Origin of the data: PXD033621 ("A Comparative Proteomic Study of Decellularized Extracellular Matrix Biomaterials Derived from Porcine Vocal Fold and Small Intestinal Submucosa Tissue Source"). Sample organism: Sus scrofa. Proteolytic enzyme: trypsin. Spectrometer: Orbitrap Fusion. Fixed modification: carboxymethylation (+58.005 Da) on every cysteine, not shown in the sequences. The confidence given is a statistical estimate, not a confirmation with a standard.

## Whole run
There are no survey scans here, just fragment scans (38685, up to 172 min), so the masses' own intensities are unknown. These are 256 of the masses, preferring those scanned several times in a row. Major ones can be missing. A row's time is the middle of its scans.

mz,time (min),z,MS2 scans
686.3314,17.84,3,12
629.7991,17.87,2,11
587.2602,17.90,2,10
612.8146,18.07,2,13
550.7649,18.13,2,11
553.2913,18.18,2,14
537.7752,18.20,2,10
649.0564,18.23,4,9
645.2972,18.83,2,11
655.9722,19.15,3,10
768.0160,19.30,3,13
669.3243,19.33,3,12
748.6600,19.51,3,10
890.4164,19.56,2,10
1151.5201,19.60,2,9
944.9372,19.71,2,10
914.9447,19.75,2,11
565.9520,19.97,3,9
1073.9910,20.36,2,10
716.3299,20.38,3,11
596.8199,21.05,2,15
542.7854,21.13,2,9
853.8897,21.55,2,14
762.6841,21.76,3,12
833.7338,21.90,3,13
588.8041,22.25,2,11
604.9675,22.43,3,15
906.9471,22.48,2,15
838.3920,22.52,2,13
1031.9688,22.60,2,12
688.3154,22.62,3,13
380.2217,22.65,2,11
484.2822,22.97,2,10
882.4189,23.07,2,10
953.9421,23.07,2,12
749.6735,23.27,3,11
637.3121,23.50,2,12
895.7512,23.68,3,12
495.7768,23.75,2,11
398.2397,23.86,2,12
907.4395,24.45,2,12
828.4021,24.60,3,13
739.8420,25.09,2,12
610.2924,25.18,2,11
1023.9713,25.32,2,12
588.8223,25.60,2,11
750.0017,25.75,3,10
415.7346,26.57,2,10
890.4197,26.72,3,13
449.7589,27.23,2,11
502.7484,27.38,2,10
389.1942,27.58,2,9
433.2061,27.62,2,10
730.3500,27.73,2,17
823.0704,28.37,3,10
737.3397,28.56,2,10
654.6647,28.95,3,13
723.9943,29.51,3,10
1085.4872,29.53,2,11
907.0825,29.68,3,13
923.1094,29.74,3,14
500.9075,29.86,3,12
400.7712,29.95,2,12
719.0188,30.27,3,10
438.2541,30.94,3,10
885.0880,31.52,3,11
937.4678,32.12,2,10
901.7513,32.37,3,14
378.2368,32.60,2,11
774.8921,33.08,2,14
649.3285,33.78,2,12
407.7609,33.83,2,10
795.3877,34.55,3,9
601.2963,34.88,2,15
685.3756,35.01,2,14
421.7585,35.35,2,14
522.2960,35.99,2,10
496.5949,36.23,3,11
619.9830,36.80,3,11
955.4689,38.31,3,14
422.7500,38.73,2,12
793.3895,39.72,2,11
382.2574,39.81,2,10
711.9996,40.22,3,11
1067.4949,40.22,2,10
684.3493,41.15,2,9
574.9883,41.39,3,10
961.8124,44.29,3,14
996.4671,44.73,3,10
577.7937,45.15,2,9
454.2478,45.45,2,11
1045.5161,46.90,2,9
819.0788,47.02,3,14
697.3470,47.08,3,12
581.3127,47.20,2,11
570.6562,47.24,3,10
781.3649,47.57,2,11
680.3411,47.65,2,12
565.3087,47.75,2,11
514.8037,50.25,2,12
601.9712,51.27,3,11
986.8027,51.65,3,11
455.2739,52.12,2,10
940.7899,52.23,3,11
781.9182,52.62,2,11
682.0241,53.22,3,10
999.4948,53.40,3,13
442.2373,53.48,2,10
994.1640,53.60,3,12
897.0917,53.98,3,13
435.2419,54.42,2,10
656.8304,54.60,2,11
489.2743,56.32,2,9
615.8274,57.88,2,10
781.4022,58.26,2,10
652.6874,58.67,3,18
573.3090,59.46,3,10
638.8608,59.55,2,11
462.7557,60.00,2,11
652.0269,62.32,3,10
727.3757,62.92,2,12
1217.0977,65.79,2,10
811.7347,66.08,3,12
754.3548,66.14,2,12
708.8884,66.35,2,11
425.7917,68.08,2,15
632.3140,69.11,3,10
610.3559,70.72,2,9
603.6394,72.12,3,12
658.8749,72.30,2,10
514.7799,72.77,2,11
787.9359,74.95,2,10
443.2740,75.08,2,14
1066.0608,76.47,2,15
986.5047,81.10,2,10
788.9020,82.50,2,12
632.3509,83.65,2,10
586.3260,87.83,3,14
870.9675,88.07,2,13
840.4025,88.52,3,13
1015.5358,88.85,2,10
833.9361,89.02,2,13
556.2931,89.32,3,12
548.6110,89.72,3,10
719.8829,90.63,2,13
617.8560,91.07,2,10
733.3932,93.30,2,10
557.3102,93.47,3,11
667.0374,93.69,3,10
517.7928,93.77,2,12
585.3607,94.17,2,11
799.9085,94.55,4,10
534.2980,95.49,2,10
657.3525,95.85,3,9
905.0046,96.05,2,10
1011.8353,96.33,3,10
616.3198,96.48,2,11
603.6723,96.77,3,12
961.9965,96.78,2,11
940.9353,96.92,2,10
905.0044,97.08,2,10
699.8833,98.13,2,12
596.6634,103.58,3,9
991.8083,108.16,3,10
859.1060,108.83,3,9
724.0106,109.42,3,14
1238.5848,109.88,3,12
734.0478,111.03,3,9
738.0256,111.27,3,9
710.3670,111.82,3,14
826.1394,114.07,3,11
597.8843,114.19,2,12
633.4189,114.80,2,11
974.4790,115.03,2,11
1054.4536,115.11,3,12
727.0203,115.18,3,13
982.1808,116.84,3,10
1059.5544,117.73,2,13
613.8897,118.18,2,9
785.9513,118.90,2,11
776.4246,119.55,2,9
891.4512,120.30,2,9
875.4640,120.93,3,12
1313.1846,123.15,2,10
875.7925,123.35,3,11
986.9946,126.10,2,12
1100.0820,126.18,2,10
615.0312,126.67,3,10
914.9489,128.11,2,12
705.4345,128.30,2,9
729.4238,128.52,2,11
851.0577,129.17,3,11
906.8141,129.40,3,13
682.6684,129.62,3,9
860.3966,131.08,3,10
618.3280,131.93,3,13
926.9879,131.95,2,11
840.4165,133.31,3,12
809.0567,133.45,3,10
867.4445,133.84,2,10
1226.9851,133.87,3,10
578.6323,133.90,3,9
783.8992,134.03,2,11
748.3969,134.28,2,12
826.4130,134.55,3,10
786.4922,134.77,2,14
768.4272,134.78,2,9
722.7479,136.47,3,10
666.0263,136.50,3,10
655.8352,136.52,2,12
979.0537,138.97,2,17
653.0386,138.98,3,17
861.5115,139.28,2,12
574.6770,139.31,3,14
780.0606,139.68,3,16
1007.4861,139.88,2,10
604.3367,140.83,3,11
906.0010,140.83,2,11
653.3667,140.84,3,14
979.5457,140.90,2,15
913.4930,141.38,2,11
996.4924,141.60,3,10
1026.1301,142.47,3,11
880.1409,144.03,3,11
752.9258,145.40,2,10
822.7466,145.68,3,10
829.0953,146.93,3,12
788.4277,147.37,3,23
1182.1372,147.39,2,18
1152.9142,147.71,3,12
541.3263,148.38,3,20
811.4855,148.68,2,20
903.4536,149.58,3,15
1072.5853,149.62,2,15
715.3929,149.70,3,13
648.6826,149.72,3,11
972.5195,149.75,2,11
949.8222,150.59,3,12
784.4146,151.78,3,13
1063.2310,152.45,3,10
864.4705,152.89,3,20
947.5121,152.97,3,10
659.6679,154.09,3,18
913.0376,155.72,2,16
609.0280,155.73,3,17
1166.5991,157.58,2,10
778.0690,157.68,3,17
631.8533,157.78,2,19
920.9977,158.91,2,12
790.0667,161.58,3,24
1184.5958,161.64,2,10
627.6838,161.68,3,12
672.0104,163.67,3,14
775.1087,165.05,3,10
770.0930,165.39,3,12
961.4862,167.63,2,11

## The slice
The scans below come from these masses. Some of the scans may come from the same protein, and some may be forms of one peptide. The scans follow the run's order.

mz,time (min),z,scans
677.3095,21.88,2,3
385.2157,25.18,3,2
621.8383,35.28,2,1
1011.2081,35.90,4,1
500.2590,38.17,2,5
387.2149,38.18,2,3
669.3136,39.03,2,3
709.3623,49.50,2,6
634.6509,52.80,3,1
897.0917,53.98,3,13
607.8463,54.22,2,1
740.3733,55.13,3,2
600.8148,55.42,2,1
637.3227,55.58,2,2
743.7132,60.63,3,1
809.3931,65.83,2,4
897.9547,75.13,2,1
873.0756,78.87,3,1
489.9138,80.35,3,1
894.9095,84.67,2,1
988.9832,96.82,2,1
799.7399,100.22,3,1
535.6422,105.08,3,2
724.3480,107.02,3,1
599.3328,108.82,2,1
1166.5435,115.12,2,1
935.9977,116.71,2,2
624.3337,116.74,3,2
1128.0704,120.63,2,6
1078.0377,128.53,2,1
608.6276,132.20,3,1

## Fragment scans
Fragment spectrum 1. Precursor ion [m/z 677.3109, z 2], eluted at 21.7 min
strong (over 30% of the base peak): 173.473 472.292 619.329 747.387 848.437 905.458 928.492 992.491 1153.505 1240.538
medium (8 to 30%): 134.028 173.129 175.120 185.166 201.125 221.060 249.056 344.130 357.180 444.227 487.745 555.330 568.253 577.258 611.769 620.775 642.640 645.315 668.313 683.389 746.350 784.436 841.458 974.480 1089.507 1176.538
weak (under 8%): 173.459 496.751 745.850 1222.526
Likeliest peptide: ISCSGTQM(ox)PTVR
Assignment confidence: almost certain, 99%
Peak labels: 175.120 y1 | 472.292 y4 | 619.329 y5 | 747.387 y6 | 848.437 y7 | 905.458 y8 | 992.491 y9 | 496.751 y9^2+ | 1153.505 y10 | 577.258 y10^2+ | 1240.538 y11 | 620.775 y11^2+ | 201.125 b2 | 555.330 y5-CH4SO | 683.389 y6-CH4SO | 784.436 y7-CH4SO | 841.458 y8-CH4SO | 444.227 y8-H2O^2+ | 928.492 y9-CH4SO | 974.480 y9-H2O | 487.745 y9-H2O^2+ | 1089.507 y10-CH4SO | 568.253 y10-H2O^2+ | 1176.538 y11-CH4SO | 1222.526 y11-H2O | 611.769 y11-H2O^2+ | 344.130 b3-H2O | 173.129 a2 | 645.315 precursor-CH4SO^2+ | 668.313 precursor-H2O^2+ | 221.060 int SC-CO | 249.056 int SC

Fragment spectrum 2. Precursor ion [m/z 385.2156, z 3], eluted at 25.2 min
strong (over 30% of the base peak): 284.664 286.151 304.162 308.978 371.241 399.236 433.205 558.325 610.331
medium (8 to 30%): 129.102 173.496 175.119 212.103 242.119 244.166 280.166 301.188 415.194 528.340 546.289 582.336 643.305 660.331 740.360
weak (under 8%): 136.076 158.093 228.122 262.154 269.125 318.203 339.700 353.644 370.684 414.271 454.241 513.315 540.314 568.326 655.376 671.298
Likeliest peptide: GDRGPIGSIGPK
Assignment confidence: highly likely, 90%
Peak labels: 244.166 y2 | 301.188 y3 | 414.271 y4 | 558.325 y6 | 242.119 b5^2+ | 129.102 y1-H2O | 540.314 y6-H2O

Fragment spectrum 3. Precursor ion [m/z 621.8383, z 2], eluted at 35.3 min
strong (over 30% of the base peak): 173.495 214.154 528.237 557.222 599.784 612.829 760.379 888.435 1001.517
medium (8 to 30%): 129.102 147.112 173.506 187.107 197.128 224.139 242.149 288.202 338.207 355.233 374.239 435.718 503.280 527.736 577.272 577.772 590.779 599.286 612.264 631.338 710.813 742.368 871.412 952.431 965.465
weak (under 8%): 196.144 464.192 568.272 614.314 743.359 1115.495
Likeliest peptide: QLLQEQENLK
Assignment confidence: almost certain, 99%
Peak labels: 147.112 y1 | 374.239 y3 | 503.280 y4 | 631.338 y5 | 760.379 y6 | 888.435 y7 | 1001.517 y8 | 242.149 b2 | 355.233 b3 | 129.102 y1-H2O | 614.314 y5-NH3 | 742.368 y6-H2O | 743.359 y6-NH3 | 871.412 y7-NH3 | 435.718 y7-H2O^2+ | 224.139 b2-H2O | 338.207 b3-NH3 | 965.465 b8-H2O | 214.154 a2 | 612.829 precursor-H2O^2+

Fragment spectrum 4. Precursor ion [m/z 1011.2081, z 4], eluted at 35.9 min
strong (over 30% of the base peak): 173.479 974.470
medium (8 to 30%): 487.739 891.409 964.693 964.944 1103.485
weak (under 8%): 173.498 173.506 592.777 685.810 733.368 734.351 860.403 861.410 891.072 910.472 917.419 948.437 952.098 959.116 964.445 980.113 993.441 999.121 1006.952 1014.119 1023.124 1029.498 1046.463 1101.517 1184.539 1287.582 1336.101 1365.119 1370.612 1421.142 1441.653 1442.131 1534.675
Likeliest peptide: unidentified

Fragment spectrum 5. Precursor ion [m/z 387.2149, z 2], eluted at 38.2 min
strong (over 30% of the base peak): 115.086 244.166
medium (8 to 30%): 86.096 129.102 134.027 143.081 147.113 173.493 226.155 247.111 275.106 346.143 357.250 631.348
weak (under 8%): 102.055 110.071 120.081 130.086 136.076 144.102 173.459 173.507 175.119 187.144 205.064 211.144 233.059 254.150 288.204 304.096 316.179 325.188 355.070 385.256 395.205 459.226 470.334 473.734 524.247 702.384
Likeliest peptide: AACLLPK
Assignment confidence: almost certain, 99%
Peak labels: 147.113 y1 | 244.166 y2 | 357.250 y3 | 470.334 y4 | 631.348 y5 | 316.179 y5^2+ | 702.384 y6 | 143.081 b2 | 304.096 b3 | 129.102 y1-H2O | 130.086 y1-NH3 | 226.155 y2-H2O | 115.086 a2 | 205.064 int AC-CO | 211.144 int LP | 233.059 int AC | 247.111 int CL-CO | 275.106 int CL | 346.143 int ACL | 459.226 int ACLL | 86.096 immonium L/I

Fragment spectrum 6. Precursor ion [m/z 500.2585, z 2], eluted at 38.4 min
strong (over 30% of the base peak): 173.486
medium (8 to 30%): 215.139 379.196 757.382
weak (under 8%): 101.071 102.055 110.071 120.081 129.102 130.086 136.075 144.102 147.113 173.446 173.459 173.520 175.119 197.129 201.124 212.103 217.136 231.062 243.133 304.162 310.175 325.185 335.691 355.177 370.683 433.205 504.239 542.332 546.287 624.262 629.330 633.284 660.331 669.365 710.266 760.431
Likeliest peptide: ELPNIEER
Assignment confidence: almost certain, 99%
Peak labels: 175.119 y1 | 304.162 y2 | 433.205 y3 | 546.287 y4 | 660.331 y5 | 757.382 y6 | 379.196 y6^2+ | 243.133 b2 | 370.683 y6-NH3^2+ | 102.055 a1 | 215.139 a2 | 325.185 int LPN

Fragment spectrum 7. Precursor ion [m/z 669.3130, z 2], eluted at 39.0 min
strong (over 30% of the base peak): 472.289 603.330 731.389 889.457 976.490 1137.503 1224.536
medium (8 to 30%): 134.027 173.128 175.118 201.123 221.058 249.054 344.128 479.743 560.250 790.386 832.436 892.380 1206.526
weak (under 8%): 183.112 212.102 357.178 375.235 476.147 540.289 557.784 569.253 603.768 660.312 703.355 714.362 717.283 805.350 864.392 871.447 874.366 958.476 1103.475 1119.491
Against scan 1, the neutral mass is about 16.00 Da lighter. The peaks in common include that scan's b2, y1 and y4. Moved by the same mass: that scan's y5 to 603.330, y6 to 731.389, y7 to 832.436, y8 to 889.457, y9 to 976.490.
Likeliest peptide: ISCSGTQMPTVR
Assignment confidence: almost certain, 99%
Peak labels: 175.118 y1 | 375.235 y3 | 472.289 y4 | 603.330 y5 | 731.389 y6 | 832.436 y7 | 889.457 y8 | 976.490 y9 | 1137.503 y10 | 569.253 y10^2+ | 1224.536 y11 | 201.123 b2 | 714.362 y6-NH3 | 871.447 y8-H2O | 958.476 y9-H2O | 479.743 y9-H2O^2+ | 1119.491 y10-H2O | 560.250 y10-H2O^2+ | 1206.526 y11-H2O | 603.768 y11-H2O^2+ | 183.112 b2-H2O | 344.128 b3-H2O | 717.283 b7-H2O | 173.128 a2 | 660.312 precursor-H2O^2+ | 221.058 int SC-CO | 249.054 int SC

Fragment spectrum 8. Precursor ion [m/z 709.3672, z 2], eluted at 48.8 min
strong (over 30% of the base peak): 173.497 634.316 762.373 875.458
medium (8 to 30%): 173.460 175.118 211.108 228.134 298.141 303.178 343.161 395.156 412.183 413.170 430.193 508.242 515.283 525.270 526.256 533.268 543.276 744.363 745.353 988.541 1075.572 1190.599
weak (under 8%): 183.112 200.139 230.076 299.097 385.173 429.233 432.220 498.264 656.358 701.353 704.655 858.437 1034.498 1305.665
Likeliest peptide: LNDSLLQTTEQR
Assignment confidence: almost certain, 99%
Peak labels: 175.118 y1 | 303.178 y2 | 432.220 y3 | 533.268 y4 | 634.316 y5 | 762.373 y6 | 875.458 y7 | 988.541 y8 | 1075.572 y9 | 1190.599 y10 | 228.134 b2 | 343.161 b3 | 430.193 b4 | 543.276 b5 | 656.358 b6 | 744.363 y6-H2O | 745.353 y6-NH3 | 858.437 y7-NH3 | 211.108 b2-NH3 | 412.183 b4-H2O | 413.170 b4-NH3 | 525.270 b5-H2O | 200.139 a2 | 515.283 a5 | 230.076 int ND | 429.233 int DSLL

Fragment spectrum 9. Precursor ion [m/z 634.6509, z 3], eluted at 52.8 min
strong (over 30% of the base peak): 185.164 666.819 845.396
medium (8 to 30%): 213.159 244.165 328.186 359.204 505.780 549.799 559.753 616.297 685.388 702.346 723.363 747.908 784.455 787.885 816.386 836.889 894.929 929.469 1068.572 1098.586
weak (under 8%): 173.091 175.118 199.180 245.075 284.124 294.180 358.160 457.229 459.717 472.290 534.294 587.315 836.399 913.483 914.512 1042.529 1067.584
Likeliest peptide: IVDELTIAESNCPRGAR
Assignment confidence: almost certain, 99%
Peak labels: 175.118 y1 | 459.717 y8^2+ | 559.753 y10^2+ | 616.297 y11^2+ | 666.819 y12^2+ | 723.363 y13^2+ | 787.885 y14^2+ | 845.396 y15^2+ | 894.929 y16^2+ | 213.159 b2 | 328.186 b3 | 457.229 b4 | 836.399 y15-H2O^2+ | 836.889 y15-NH3^2+ | 185.164 a2 | 245.075 int DE | 358.160 int DEL

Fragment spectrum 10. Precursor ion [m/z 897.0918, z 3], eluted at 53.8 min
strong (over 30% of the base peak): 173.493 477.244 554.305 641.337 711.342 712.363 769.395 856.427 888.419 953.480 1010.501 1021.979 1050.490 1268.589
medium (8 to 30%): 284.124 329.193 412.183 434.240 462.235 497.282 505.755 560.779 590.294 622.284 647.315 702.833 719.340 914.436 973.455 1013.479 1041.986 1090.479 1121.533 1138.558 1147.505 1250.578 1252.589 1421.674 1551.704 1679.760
Likeliest peptide: none found

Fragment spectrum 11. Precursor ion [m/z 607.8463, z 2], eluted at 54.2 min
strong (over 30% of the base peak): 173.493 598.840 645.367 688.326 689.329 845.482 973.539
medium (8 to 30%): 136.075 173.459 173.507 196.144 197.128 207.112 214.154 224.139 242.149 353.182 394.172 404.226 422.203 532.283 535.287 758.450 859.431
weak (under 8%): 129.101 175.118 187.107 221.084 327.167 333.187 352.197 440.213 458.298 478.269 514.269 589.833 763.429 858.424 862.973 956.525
Likeliest peptide: QLQSIIQAASR
Assignment confidence: almost certain, 99%
Peak labels: 175.118 y1 | 333.187 y3 | 404.226 y4 | 532.283 y5 | 645.367 y6 | 758.450 y7 | 845.482 y8 | 973.539 y9 | 242.149 b2 | 514.269 y5-H2O | 478.269 y9-H2O^2+ | 224.139 b2-H2O | 352.197 b3-H2O | 353.182 b3-NH3 | 440.213 b4-NH3 | 214.154 a2 | 598.840 precursor-H2O^2+

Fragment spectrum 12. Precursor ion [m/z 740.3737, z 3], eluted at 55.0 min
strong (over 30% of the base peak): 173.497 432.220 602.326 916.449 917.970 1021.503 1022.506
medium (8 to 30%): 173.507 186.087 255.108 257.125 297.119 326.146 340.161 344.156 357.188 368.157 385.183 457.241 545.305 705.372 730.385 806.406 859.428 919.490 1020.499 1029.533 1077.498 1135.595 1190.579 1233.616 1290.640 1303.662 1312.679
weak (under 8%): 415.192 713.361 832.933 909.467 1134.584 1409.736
Likeliest peptide: GAQGAP(ox)GPTGPP(ox)GLIGEQGIP(ox)GSR
Assignment confidence: more likely than not, 70%
Peak labels: 432.220 y4 | 545.305 y5 | 602.326 y6 | 730.385 y7 | 859.428 y8 | 916.449 y9 | 1029.533 y10 | 1312.679 y13 | 1409.736 y14 | 705.372 y14^2+ | 832.933 y17^2+ | 917.970 y19^2+ | 257.125 b3 | 385.183 b5 | 1077.498 b13 | 1190.579 b14 | 1303.662 b15 | 415.192 y4-NH3 | 713.361 y7-NH3 | 297.119 b4-NH3 | 368.157 b5-NH3 | 357.188 a5 | 186.087 int QG

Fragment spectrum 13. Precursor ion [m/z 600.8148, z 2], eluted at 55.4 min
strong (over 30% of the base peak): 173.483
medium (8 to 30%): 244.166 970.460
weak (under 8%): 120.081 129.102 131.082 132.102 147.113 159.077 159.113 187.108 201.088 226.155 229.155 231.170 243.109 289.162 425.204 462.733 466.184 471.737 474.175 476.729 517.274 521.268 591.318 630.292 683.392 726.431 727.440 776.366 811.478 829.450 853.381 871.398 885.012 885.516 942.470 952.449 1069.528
Likeliest peptide: SGDDVRGPSVVL
Assignment confidence: highly likely, 85%
Peak labels: 132.102 y1 | 231.170 y2 | 727.440 y7 | 474.175 b5 | 630.292 b6 | 871.398 b9 | 970.460 b10 | 1069.528 b11 | 853.381 b9-H2O | 952.449 b10-H2O | 476.729 b10-H2O^2+ | 942.470 a10

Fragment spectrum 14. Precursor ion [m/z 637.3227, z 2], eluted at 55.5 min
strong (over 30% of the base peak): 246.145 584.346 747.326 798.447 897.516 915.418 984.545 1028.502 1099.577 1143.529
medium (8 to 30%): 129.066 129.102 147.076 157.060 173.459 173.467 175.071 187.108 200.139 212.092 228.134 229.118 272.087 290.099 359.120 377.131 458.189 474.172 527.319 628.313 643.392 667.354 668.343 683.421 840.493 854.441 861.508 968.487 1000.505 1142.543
Likeliest peptide: SSDSVDRPALNL
Assignment confidence: almost certain, 99%
Peak labels: 246.145 y2 | 527.319 y5 | 683.421 y6 | 798.447 y7 | 897.516 y8 | 984.545 y9 | 1099.577 y10 | 175.071 b2 | 290.099 b3 | 377.131 b4 | 747.326 b7 | 915.418 b9 | 1028.502 b10 | 1142.543 b11 | 228.134 y2-H2O | 229.118 y2-NH3 | 157.060 b2-H2O | 272.087 b3-H2O | 359.120 b4-H2O | 458.189 b5-H2O | 147.076 a2 | 1000.505 a10 | 628.313 precursor-H2O^2+ | 187.108 int SV

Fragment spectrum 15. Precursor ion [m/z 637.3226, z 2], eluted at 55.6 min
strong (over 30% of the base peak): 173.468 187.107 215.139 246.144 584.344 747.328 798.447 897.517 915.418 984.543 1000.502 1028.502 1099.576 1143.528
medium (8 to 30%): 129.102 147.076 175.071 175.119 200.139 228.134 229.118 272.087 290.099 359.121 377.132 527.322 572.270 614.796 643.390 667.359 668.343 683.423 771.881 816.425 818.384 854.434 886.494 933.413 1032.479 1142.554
Same precursor as scan 14 and at about the same time. Shared peaks include that scan's b11, y2, y5, y6, y7, y8, y9 and y10.
Likeliest peptide: SSDSVDRPALNL
Assignment confidence: almost certain, 99%
Peak labels: 246.144 y2 | 527.322 y5 | 683.423 y6 | 798.447 y7 | 897.517 y8 | 984.543 y9 | 1099.576 y10 | 175.071 b2 | 290.099 b3 | 377.132 b4 | 747.328 b7 | 915.418 b9 | 1028.502 b10 | 1142.554 b11 | 228.134 y2-H2O | 229.118 y2-NH3 | 272.087 b3-H2O | 359.121 b4-H2O | 147.076 a2 | 1000.502 a10 | 187.107 int SV

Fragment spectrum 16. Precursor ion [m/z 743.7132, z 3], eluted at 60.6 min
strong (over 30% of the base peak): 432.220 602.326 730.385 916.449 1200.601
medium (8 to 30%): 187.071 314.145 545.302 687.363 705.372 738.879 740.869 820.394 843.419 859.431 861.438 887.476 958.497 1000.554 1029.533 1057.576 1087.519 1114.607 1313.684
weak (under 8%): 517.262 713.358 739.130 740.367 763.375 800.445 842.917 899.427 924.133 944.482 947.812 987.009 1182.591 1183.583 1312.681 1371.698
Likeliest peptide: GAQGPPGPTGPP(ox)GLIGEQGIP(ox)GSR
Assignment confidence: more likely than not, 70%
Peak labels: 432.220 y4 | 545.302 y5 | 602.326 y6 | 730.385 y7 | 859.431 y8 | 916.449 y9 | 1029.533 y10 | 1312.681 y13 | 705.372 y14^2+ | 861.438 y18^2+ | 958.497 y20^2+ | 987.009 y21^2+ | 314.145 b4 | 763.375 b9 | 820.394 b10 | 1087.519 b13 | 1200.601 b14 | 1313.684 b15 | 713.358 y7-NH3 | 1182.591 b14-H2O | 1183.583 b14-NH3 | 187.071 int GE

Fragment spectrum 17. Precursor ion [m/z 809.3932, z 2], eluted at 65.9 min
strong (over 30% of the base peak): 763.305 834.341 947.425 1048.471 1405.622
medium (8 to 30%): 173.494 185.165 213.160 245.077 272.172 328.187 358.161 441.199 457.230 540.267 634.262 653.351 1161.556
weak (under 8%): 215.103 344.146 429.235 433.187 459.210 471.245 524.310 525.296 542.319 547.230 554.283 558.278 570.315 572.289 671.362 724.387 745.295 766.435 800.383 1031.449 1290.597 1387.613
Relative to scan 9, this peptide measures about 284.16 Da lighter. Recurring here: scan 9's b2, b3 and b4.
Likeliest peptide: IVDELTIAESNCPR
Assignment confidence: almost certain, 99%
Peak labels: 272.172 y2 | 433.187 y3 | 547.230 y4 | 634.262 y5 | 763.305 y6 | 834.341 y7 | 947.425 y8 | 1048.471 y9 | 1161.556 y10 | 1290.597 y11 | 1405.622 y12 | 213.160 b2 | 328.187 b3 | 457.230 b4 | 570.315 b5 | 671.362 b6 | 745.295 y6-H2O | 1031.449 y9-NH3 | 1387.613 y12-H2O | 653.351 b6-H2O | 766.435 b7-H2O | 185.165 a2 | 429.235 a4 | 542.319 a5 | 800.383 precursor-H2O^2+ | 215.103 int VD | 245.077 int DE | 344.146 int VDE | 358.161 int DEL | 459.210 int DELT

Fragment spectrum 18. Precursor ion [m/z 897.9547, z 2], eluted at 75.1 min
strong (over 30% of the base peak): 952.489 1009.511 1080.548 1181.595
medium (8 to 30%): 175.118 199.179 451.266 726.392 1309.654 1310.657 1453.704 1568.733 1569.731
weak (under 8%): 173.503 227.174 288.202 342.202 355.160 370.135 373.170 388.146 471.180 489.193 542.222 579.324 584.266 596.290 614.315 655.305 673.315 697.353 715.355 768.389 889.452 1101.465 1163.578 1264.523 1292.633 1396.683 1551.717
Likeliest peptide: LIDGSQTAGPEFQYIR
Assignment confidence: almost certain, 99%
Peak labels: 175.118 y1 | 288.202 y2 | 451.266 y3 | 579.324 y4 | 726.392 y5 | 952.489 y7 | 1009.511 y8 | 1080.548 y9 | 1181.595 y10 | 1309.654 y11 | 1396.683 y12 | 1453.704 y13 | 1568.733 y14 | 227.174 b2 | 342.202 b3 | 614.315 b6 | 715.355 b7 | 1163.578 y10-H2O | 1292.633 y11-NH3 | 1551.717 y14-NH3 | 697.353 b7-H2O | 768.389 b8-H2O | 199.179 a2 | 355.160 int AGPE | 373.170 int IDGS | 388.146 int DGSQ | 1310.657 y11 13C | 1569.731 y14 13C

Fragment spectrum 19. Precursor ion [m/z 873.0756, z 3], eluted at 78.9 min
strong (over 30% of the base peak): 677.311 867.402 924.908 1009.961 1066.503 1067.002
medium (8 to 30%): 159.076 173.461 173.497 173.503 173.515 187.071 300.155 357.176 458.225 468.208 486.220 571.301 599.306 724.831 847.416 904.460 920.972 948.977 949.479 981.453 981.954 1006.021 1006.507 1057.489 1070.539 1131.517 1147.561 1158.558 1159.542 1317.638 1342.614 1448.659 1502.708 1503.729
Likeliest peptide: GELGEIGLDGLDGEDGDKGLP(ox)GTSGDK
Assignment confidence: less likely, 35%
Peak labels: 677.311 y7 | 847.416 y9 | 1147.561 y12 | 1448.659 y15 | 724.831 y15^2+ | 867.402 y18^2+ | 924.908 y19^2+ | 981.453 y20^2+ | 1009.961 y21^2+ | 1066.503 y22^2+ | 1159.542 y24^2+ | 187.071 b2 | 300.155 b3 | 357.176 b4 | 486.220 b5 | 599.306 b6 | 1057.489 y22-H2O^2+ | 468.208 b5-H2O | 159.076 a2 | 458.225 a5 | 981.954 y20^2+ 13C | 1067.002 y22^2+ 13C

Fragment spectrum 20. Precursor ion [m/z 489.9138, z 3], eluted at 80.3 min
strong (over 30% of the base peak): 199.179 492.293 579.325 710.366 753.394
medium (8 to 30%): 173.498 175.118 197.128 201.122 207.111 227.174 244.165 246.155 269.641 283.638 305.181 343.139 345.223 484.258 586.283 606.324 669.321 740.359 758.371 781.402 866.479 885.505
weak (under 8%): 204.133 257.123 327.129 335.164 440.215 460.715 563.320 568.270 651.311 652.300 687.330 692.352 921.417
Likeliest peptide: QQSLETAMSFVAR
Assignment confidence: almost certain, 99%
Peak labels: 175.118 y1 | 246.155 y2 | 345.223 y3 | 492.293 y4 | 579.325 y5 | 710.366 y6 | 781.402 y7 | 257.123 b2 | 586.283 b5 | 687.330 b6 | 758.371 b7 | 692.352 y6-H2O | 327.129 b3-NH3 | 440.215 b4-NH3 | 568.270 b5-H2O | 669.321 b6-H2O | 740.359 b7-H2O | 201.122 int SL

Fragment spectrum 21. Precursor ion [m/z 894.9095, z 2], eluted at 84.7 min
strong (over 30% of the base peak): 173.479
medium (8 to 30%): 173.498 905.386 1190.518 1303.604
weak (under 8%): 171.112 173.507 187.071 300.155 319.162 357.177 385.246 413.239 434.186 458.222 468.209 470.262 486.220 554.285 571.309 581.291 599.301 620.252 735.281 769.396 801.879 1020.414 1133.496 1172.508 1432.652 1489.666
Likeliest peptide: GELGEIGLDGLDGEDGDK
Assignment confidence: almost certain, 99%
Peak labels: 319.162 y3 | 434.186 y4 | 620.252 y6 | 735.281 y7 | 905.386 y9 | 1020.414 y10 | 1133.496 y11 | 1190.518 y12 | 1303.604 y13 | 1432.652 y14 | 1489.666 y15 | 801.879 y16^2+ | 187.071 b2 | 300.155 b3 | 357.177 b4 | 486.220 b5 | 599.301 b6 | 1172.508 y12-H2O | 468.209 b5-H2O | 581.291 b6-H2O | 458.222 a5 | 571.309 a6 | 171.112 int LG | 413.239 int LGEI

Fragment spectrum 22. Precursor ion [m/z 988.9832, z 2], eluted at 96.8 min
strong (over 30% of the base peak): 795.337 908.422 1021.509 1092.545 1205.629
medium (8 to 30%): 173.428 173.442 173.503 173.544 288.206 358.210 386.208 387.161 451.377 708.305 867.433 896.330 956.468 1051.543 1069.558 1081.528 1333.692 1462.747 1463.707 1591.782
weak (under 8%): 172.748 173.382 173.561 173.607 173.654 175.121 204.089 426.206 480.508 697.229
Likeliest peptide: GSLGAEEQLALISGCSDLR
Assignment confidence: almost certain, 99%
Peak labels: 175.121 y1 | 288.206 y2 | 708.305 y6 | 795.337 y7 | 908.422 y8 | 1021.509 y9 | 1092.545 y10 | 1205.629 y11 | 1333.692 y12 | 1462.747 y13 | 1591.782 y14 | 386.208 b5 | 1069.558 b11 | 867.433 b9-H2O | 1051.543 b11-H2O | 358.210 a5

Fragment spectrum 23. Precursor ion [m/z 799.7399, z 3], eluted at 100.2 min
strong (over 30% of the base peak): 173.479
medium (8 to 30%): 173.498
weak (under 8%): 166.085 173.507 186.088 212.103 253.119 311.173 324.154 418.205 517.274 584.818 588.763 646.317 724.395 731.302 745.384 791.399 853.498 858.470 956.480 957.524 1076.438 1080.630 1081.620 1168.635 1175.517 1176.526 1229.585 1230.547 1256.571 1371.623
Likeliest peptide: GQVFDQNETPLPNVIVEVQDR
Assignment confidence: highly likely, 90%
Peak labels: 418.205 y3 | 517.274 y4 | 646.317 y5 | 745.384 y6 | 858.470 y7 | 1168.635 y10 | 584.818 y10^2+ | 186.088 b2 | 1229.585 b11

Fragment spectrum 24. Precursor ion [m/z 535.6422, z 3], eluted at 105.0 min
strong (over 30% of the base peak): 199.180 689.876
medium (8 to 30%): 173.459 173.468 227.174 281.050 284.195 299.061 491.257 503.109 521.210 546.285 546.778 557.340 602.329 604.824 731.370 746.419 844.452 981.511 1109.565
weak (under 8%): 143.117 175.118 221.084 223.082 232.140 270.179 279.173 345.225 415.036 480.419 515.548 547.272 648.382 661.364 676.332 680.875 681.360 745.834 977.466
Likeliest peptide: LLGLVQHLEQELGR
Assignment confidence: almost certain, 99%
Peak labels: 175.118 y1 | 232.140 y2 | 345.225 y3 | 602.329 y5 | 731.370 y6 | 844.452 y7 | 981.511 y8 | 491.257 y8^2+ | 1109.565 y9 | 604.824 y10^2+ | 661.364 y11^2+ | 689.876 y12^2+ | 746.419 y13^2+ | 227.174 b2 | 284.195 b3 | 546.285 y9-H2O^2+ | 546.778 y9-NH3^2+ | 680.875 y12-H2O^2+ | 681.360 y12-NH3^2+ | 199.180 a2 | 270.179 int GLV

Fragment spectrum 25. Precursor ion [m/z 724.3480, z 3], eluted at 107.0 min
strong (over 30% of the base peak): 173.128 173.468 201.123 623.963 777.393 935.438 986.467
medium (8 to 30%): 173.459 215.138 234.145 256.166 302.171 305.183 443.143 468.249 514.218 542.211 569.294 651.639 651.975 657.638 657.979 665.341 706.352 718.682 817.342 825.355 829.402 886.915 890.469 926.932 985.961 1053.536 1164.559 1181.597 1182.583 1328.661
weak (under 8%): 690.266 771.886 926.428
Likeliest peptide: SLTPDDDVFQYLAHTYASK
Assignment confidence: almost certain, 99%
Peak labels: 234.145 y2 | 305.183 y3 | 468.249 y4 | 569.294 y5 | 706.352 y6 | 777.393 y7 | 890.469 y8 | 1053.536 y9 | 1181.597 y10 | 1328.661 y11 | 771.886 y13^2+ | 829.402 y14^2+ | 886.915 y15^2+ | 935.438 y16^2+ | 623.963 y16^3+ | 985.961 y17^2+ | 201.123 b2 | 302.171 b3 | 1164.559 y10-NH3 | 926.428 y16-H2O^2+ | 926.932 y16-NH3^2+ | 825.355 b8-H2O | 173.128 a2 | 718.682 precursor-NH3^3+ | 215.138 int LT | 443.143 int PDDD | 542.211 int PDDDV | 986.467 y17^2+ 13C

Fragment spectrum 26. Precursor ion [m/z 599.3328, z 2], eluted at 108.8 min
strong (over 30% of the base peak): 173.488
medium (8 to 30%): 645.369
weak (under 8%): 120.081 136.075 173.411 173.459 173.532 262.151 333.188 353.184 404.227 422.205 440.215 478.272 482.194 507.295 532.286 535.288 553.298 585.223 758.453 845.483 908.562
Compared with scan 11, this peptide measures about 17.03 Da lighter. Recurring here: scan 11's y3, y4, y5, y6, y7 and y8.
Likeliest peptide: (pyro)-QLQSIIQAASR
Assignment confidence: almost certain, 99%
Peak labels: 262.151 y2 | 333.188 y3 | 404.227 y4 | 532.286 y5 | 645.369 y6 | 758.453 y7 | 845.483 y8 | 353.184 b3 | 440.215 b4 | 553.298 b5 | 478.272 y9-H2O^2+ | 422.205 b4-H2O | 535.288 b5-H2O

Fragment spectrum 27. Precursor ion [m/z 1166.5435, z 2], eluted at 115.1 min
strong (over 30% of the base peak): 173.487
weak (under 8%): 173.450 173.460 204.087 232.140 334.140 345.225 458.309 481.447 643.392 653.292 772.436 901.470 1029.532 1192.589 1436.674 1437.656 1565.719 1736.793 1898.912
Likeliest peptide: DFAVYGLEDEYQEEGQLLGR picked at isotope +1
Assignment confidence: almost certain, 99%
Peak labels: 232.140 y2 | 345.225 y3 | 458.309 y4 | 643.392 y6 | 772.436 y7 | 901.470 y8 | 1029.532 y9 | 1192.589 y10 | 1436.674 y12 | 1565.719 y13 | 1898.912 y16 | 334.140 b3 | 653.292 b6

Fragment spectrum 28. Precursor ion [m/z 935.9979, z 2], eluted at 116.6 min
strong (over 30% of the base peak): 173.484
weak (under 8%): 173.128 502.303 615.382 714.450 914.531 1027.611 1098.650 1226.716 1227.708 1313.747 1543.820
Likeliest peptide: SIQNDSQAIAEVLNQLK
Assignment confidence: almost certain, 99%
Peak labels: 502.303 y4 | 615.382 y5 | 714.450 y6 | 914.531 y8 | 1027.611 y9 | 1098.650 y10 | 1226.716 y11 | 1313.747 y12 | 173.128 a2

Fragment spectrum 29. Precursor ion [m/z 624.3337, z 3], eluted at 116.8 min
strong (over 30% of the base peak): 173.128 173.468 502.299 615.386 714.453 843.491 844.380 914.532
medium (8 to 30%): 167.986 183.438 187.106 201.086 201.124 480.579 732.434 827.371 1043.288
Same neutral mass as scan 28, at another charge and at about the same time. Recurring here: that scan's y4, y5, y6 and y8.
Likeliest peptide: SIQNDSQAIAEVLNQLK
Assignment confidence: highly likely, 90%
Peak labels: 502.299 y4 | 615.386 y5 | 714.453 y6 | 843.491 y7 | 914.532 y8 | 201.124 b2 | 844.380 b8 | 173.128 a2 | 201.086 int AE

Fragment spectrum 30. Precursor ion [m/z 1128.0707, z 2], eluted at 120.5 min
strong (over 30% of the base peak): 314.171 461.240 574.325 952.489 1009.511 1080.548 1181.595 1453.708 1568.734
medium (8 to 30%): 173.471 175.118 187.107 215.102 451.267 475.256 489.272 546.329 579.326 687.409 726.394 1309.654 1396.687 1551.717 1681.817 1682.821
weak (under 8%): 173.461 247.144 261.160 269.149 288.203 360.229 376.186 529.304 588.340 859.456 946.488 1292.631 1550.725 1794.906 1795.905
Against scan 18, the neutral mass is about 460.23 Da heavier. Recurring here: that scan's y7, y8, y9, y10, y11, y12, y13 and y14. Shifted by that mass: scan 18's b2 to 687.409 (b6 here).
Likeliest peptide: DVVFLIDGSQTAGPEFQYIR
Assignment confidence: almost certain, 99%
Peak labels: 175.118 y1 | 288.203 y2 | 451.267 y3 | 579.326 y4 | 726.394 y5 | 952.489 y7 | 1009.511 y8 | 1080.548 y9 | 1181.595 y10 | 1309.654 y11 | 1396.687 y12 | 1453.708 y13 | 1568.734 y14 | 1681.817 y15 | 1794.906 y16 | 215.102 b2 | 314.171 b3 | 461.240 b4 | 574.325 b5 | 687.409 b6 | 859.456 b8 | 946.488 b9 | 1292.631 y11-NH3 | 1550.725 y14-H2O | 1551.717 y14-NH3 | 187.107 a2 | 546.329 a5 | 247.144 int VF | 261.160 int FL | 360.229 int VFL | 489.272 int FLID | 1682.821 y15 13C | 1795.905 y16 13C

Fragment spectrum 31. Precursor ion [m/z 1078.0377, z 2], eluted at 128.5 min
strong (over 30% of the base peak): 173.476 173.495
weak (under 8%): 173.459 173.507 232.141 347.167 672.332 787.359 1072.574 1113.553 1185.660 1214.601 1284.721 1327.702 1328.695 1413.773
Likeliest peptide: FLEFQYLTGGLVDPEVN(deam)GR
Assignment confidence: highly likely, 90%
Peak labels: 232.141 y2 | 347.167 y3 | 672.332 y6 | 787.359 y7 | 1113.553 y11 | 1214.601 y12

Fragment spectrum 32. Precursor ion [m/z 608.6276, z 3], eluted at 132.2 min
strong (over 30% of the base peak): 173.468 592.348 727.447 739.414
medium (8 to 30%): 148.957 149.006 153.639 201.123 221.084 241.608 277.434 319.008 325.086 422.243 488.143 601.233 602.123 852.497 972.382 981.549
Likeliest peptide: YCYLQNEIFGLFQK
Assignment confidence: almost certain, 99%
Peak labels: 422.243 y3 | 592.348 y5 | 739.414 y6 | 852.497 y7 | 981.549 y8 | 325.086 b2 | 488.143 b3 | 601.233 b4 | 972.382 b7

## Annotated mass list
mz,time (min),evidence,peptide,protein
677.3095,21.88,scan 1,ISCSGTQM(ox)PTVR,COL6A3
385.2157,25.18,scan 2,GDRGPIGSIGPK,COL6A3
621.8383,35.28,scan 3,QLLQEQENLK,Desmoplakin (A0A480EUM4)
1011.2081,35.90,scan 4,unknown,-
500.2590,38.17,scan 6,ELPNIEER,COL6A3
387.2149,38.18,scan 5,AACLLPK,ALB
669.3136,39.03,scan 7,ISCSGTQMPTVR,COL6A3
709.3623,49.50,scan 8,LNDSLLQTTEQR,Desmoplakin (A0A480EUM4)
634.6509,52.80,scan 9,IVDELTIAESNCPRGAR,COL6A3
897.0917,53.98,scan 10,unknown,-
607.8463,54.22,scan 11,QLQSIIQAASR,Desmoplakin (A0A480EUM4)
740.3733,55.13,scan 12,GAQGAP(ox)GPTGPP(ox)GLIGEQGIP(ox)GSR (uncertain),"a variant or close relative of COL6A3, if the peptide is right"
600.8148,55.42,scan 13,SGDDVRGPSVVL,COL6A3
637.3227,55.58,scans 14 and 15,SSDSVDRPALNL,COL6A3
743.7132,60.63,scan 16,GAQGPPGPTGPP(ox)GLIGEQGIP(ox)GSR (uncertain),"COL6A3, if the peptide is right"
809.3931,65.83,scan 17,IVDELTIAESNCPR,COL6A3
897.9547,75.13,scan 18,LIDGSQTAGPEFQYIR,COL6A3
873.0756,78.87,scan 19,GELGEIGLDGLDGEDGDKGLP(ox)GTSGDK (only a guess),"COL6A3, if the peptide is right"
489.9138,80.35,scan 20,QQSLETAMSFVAR,COL6A3
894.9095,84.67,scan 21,GELGEIGLDGLDGEDGDK,COL6A3
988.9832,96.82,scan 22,GSLGAEEQLALISGCSDLR,CRYL1
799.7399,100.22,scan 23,GQVFDQNETPLPNVIVEVQDR,CPM
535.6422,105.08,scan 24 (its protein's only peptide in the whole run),LLGLVQHLEQELGR,SUN1 (rests on one peptide)
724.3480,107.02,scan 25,SLTPDDDVFQYLAHTYASK,CPM
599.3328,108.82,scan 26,(pyro)-QLQSIIQAASR,Desmoplakin (A0A480EUM4)
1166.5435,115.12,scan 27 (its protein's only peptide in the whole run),DFAVYGLEDEYQEEGQLLGR picked at isotope +1,SUN1 (rests on one peptide)
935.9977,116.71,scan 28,SIQNDSQAIAEVLNQLK,Desmoplakin (A0A480EUM4)
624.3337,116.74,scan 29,SIQNDSQAIAEVLNQLK,Desmoplakin (A0A480EUM4)
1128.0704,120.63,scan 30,DVVFLIDGSQTAGPEFQYIR,COL6A3
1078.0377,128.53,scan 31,FLEFQYLTGGLVDPEVN(deam)GR,Desmoplakin (A0A480EUM4)
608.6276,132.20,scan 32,YCYLQNEIFGLFQK,Desmoplakin (A0A480EUM4)

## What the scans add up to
- Scans 1, 2, 6, 7, 9, 13, 14, 15, 17, 18, 20, 21 and 30: 11 peptides of Collagen alpha-3(VI) chain (COL6A3, A0A8D0XST9). These scans cover residues 951-962, 1143-1154, 1232-1251, 1600-1607, 1874-1885, 2040-2051, 2103-2120, 2427-2443 and 2483-2495 of its 3191 residues. Scans 12, 16 and 19 may belong here too.
- Scans 3, 8, 11, 26, 28, 29, 31 and 32: 6 peptides of Desmoplakin (A0A480EUM4). These scans cover residues 280-290, 720-736, 748-761, 1265-1276, 1676-1685 and 2740-2758 of its 2885 residues.
- Scans 23 and 25: 2 peptides of Carboxypeptidase M (CPM, A0A287AW11). These scans cover residues 271-289 and 374-394 of its 500 residues.
- Scans 24 and 27: 2 peptides of Sad1 and UNC84 domain containing 1 (SUN1, A0A8D1PZ32). These scans cover residues 656-669 and 897-916 of its 969 residues.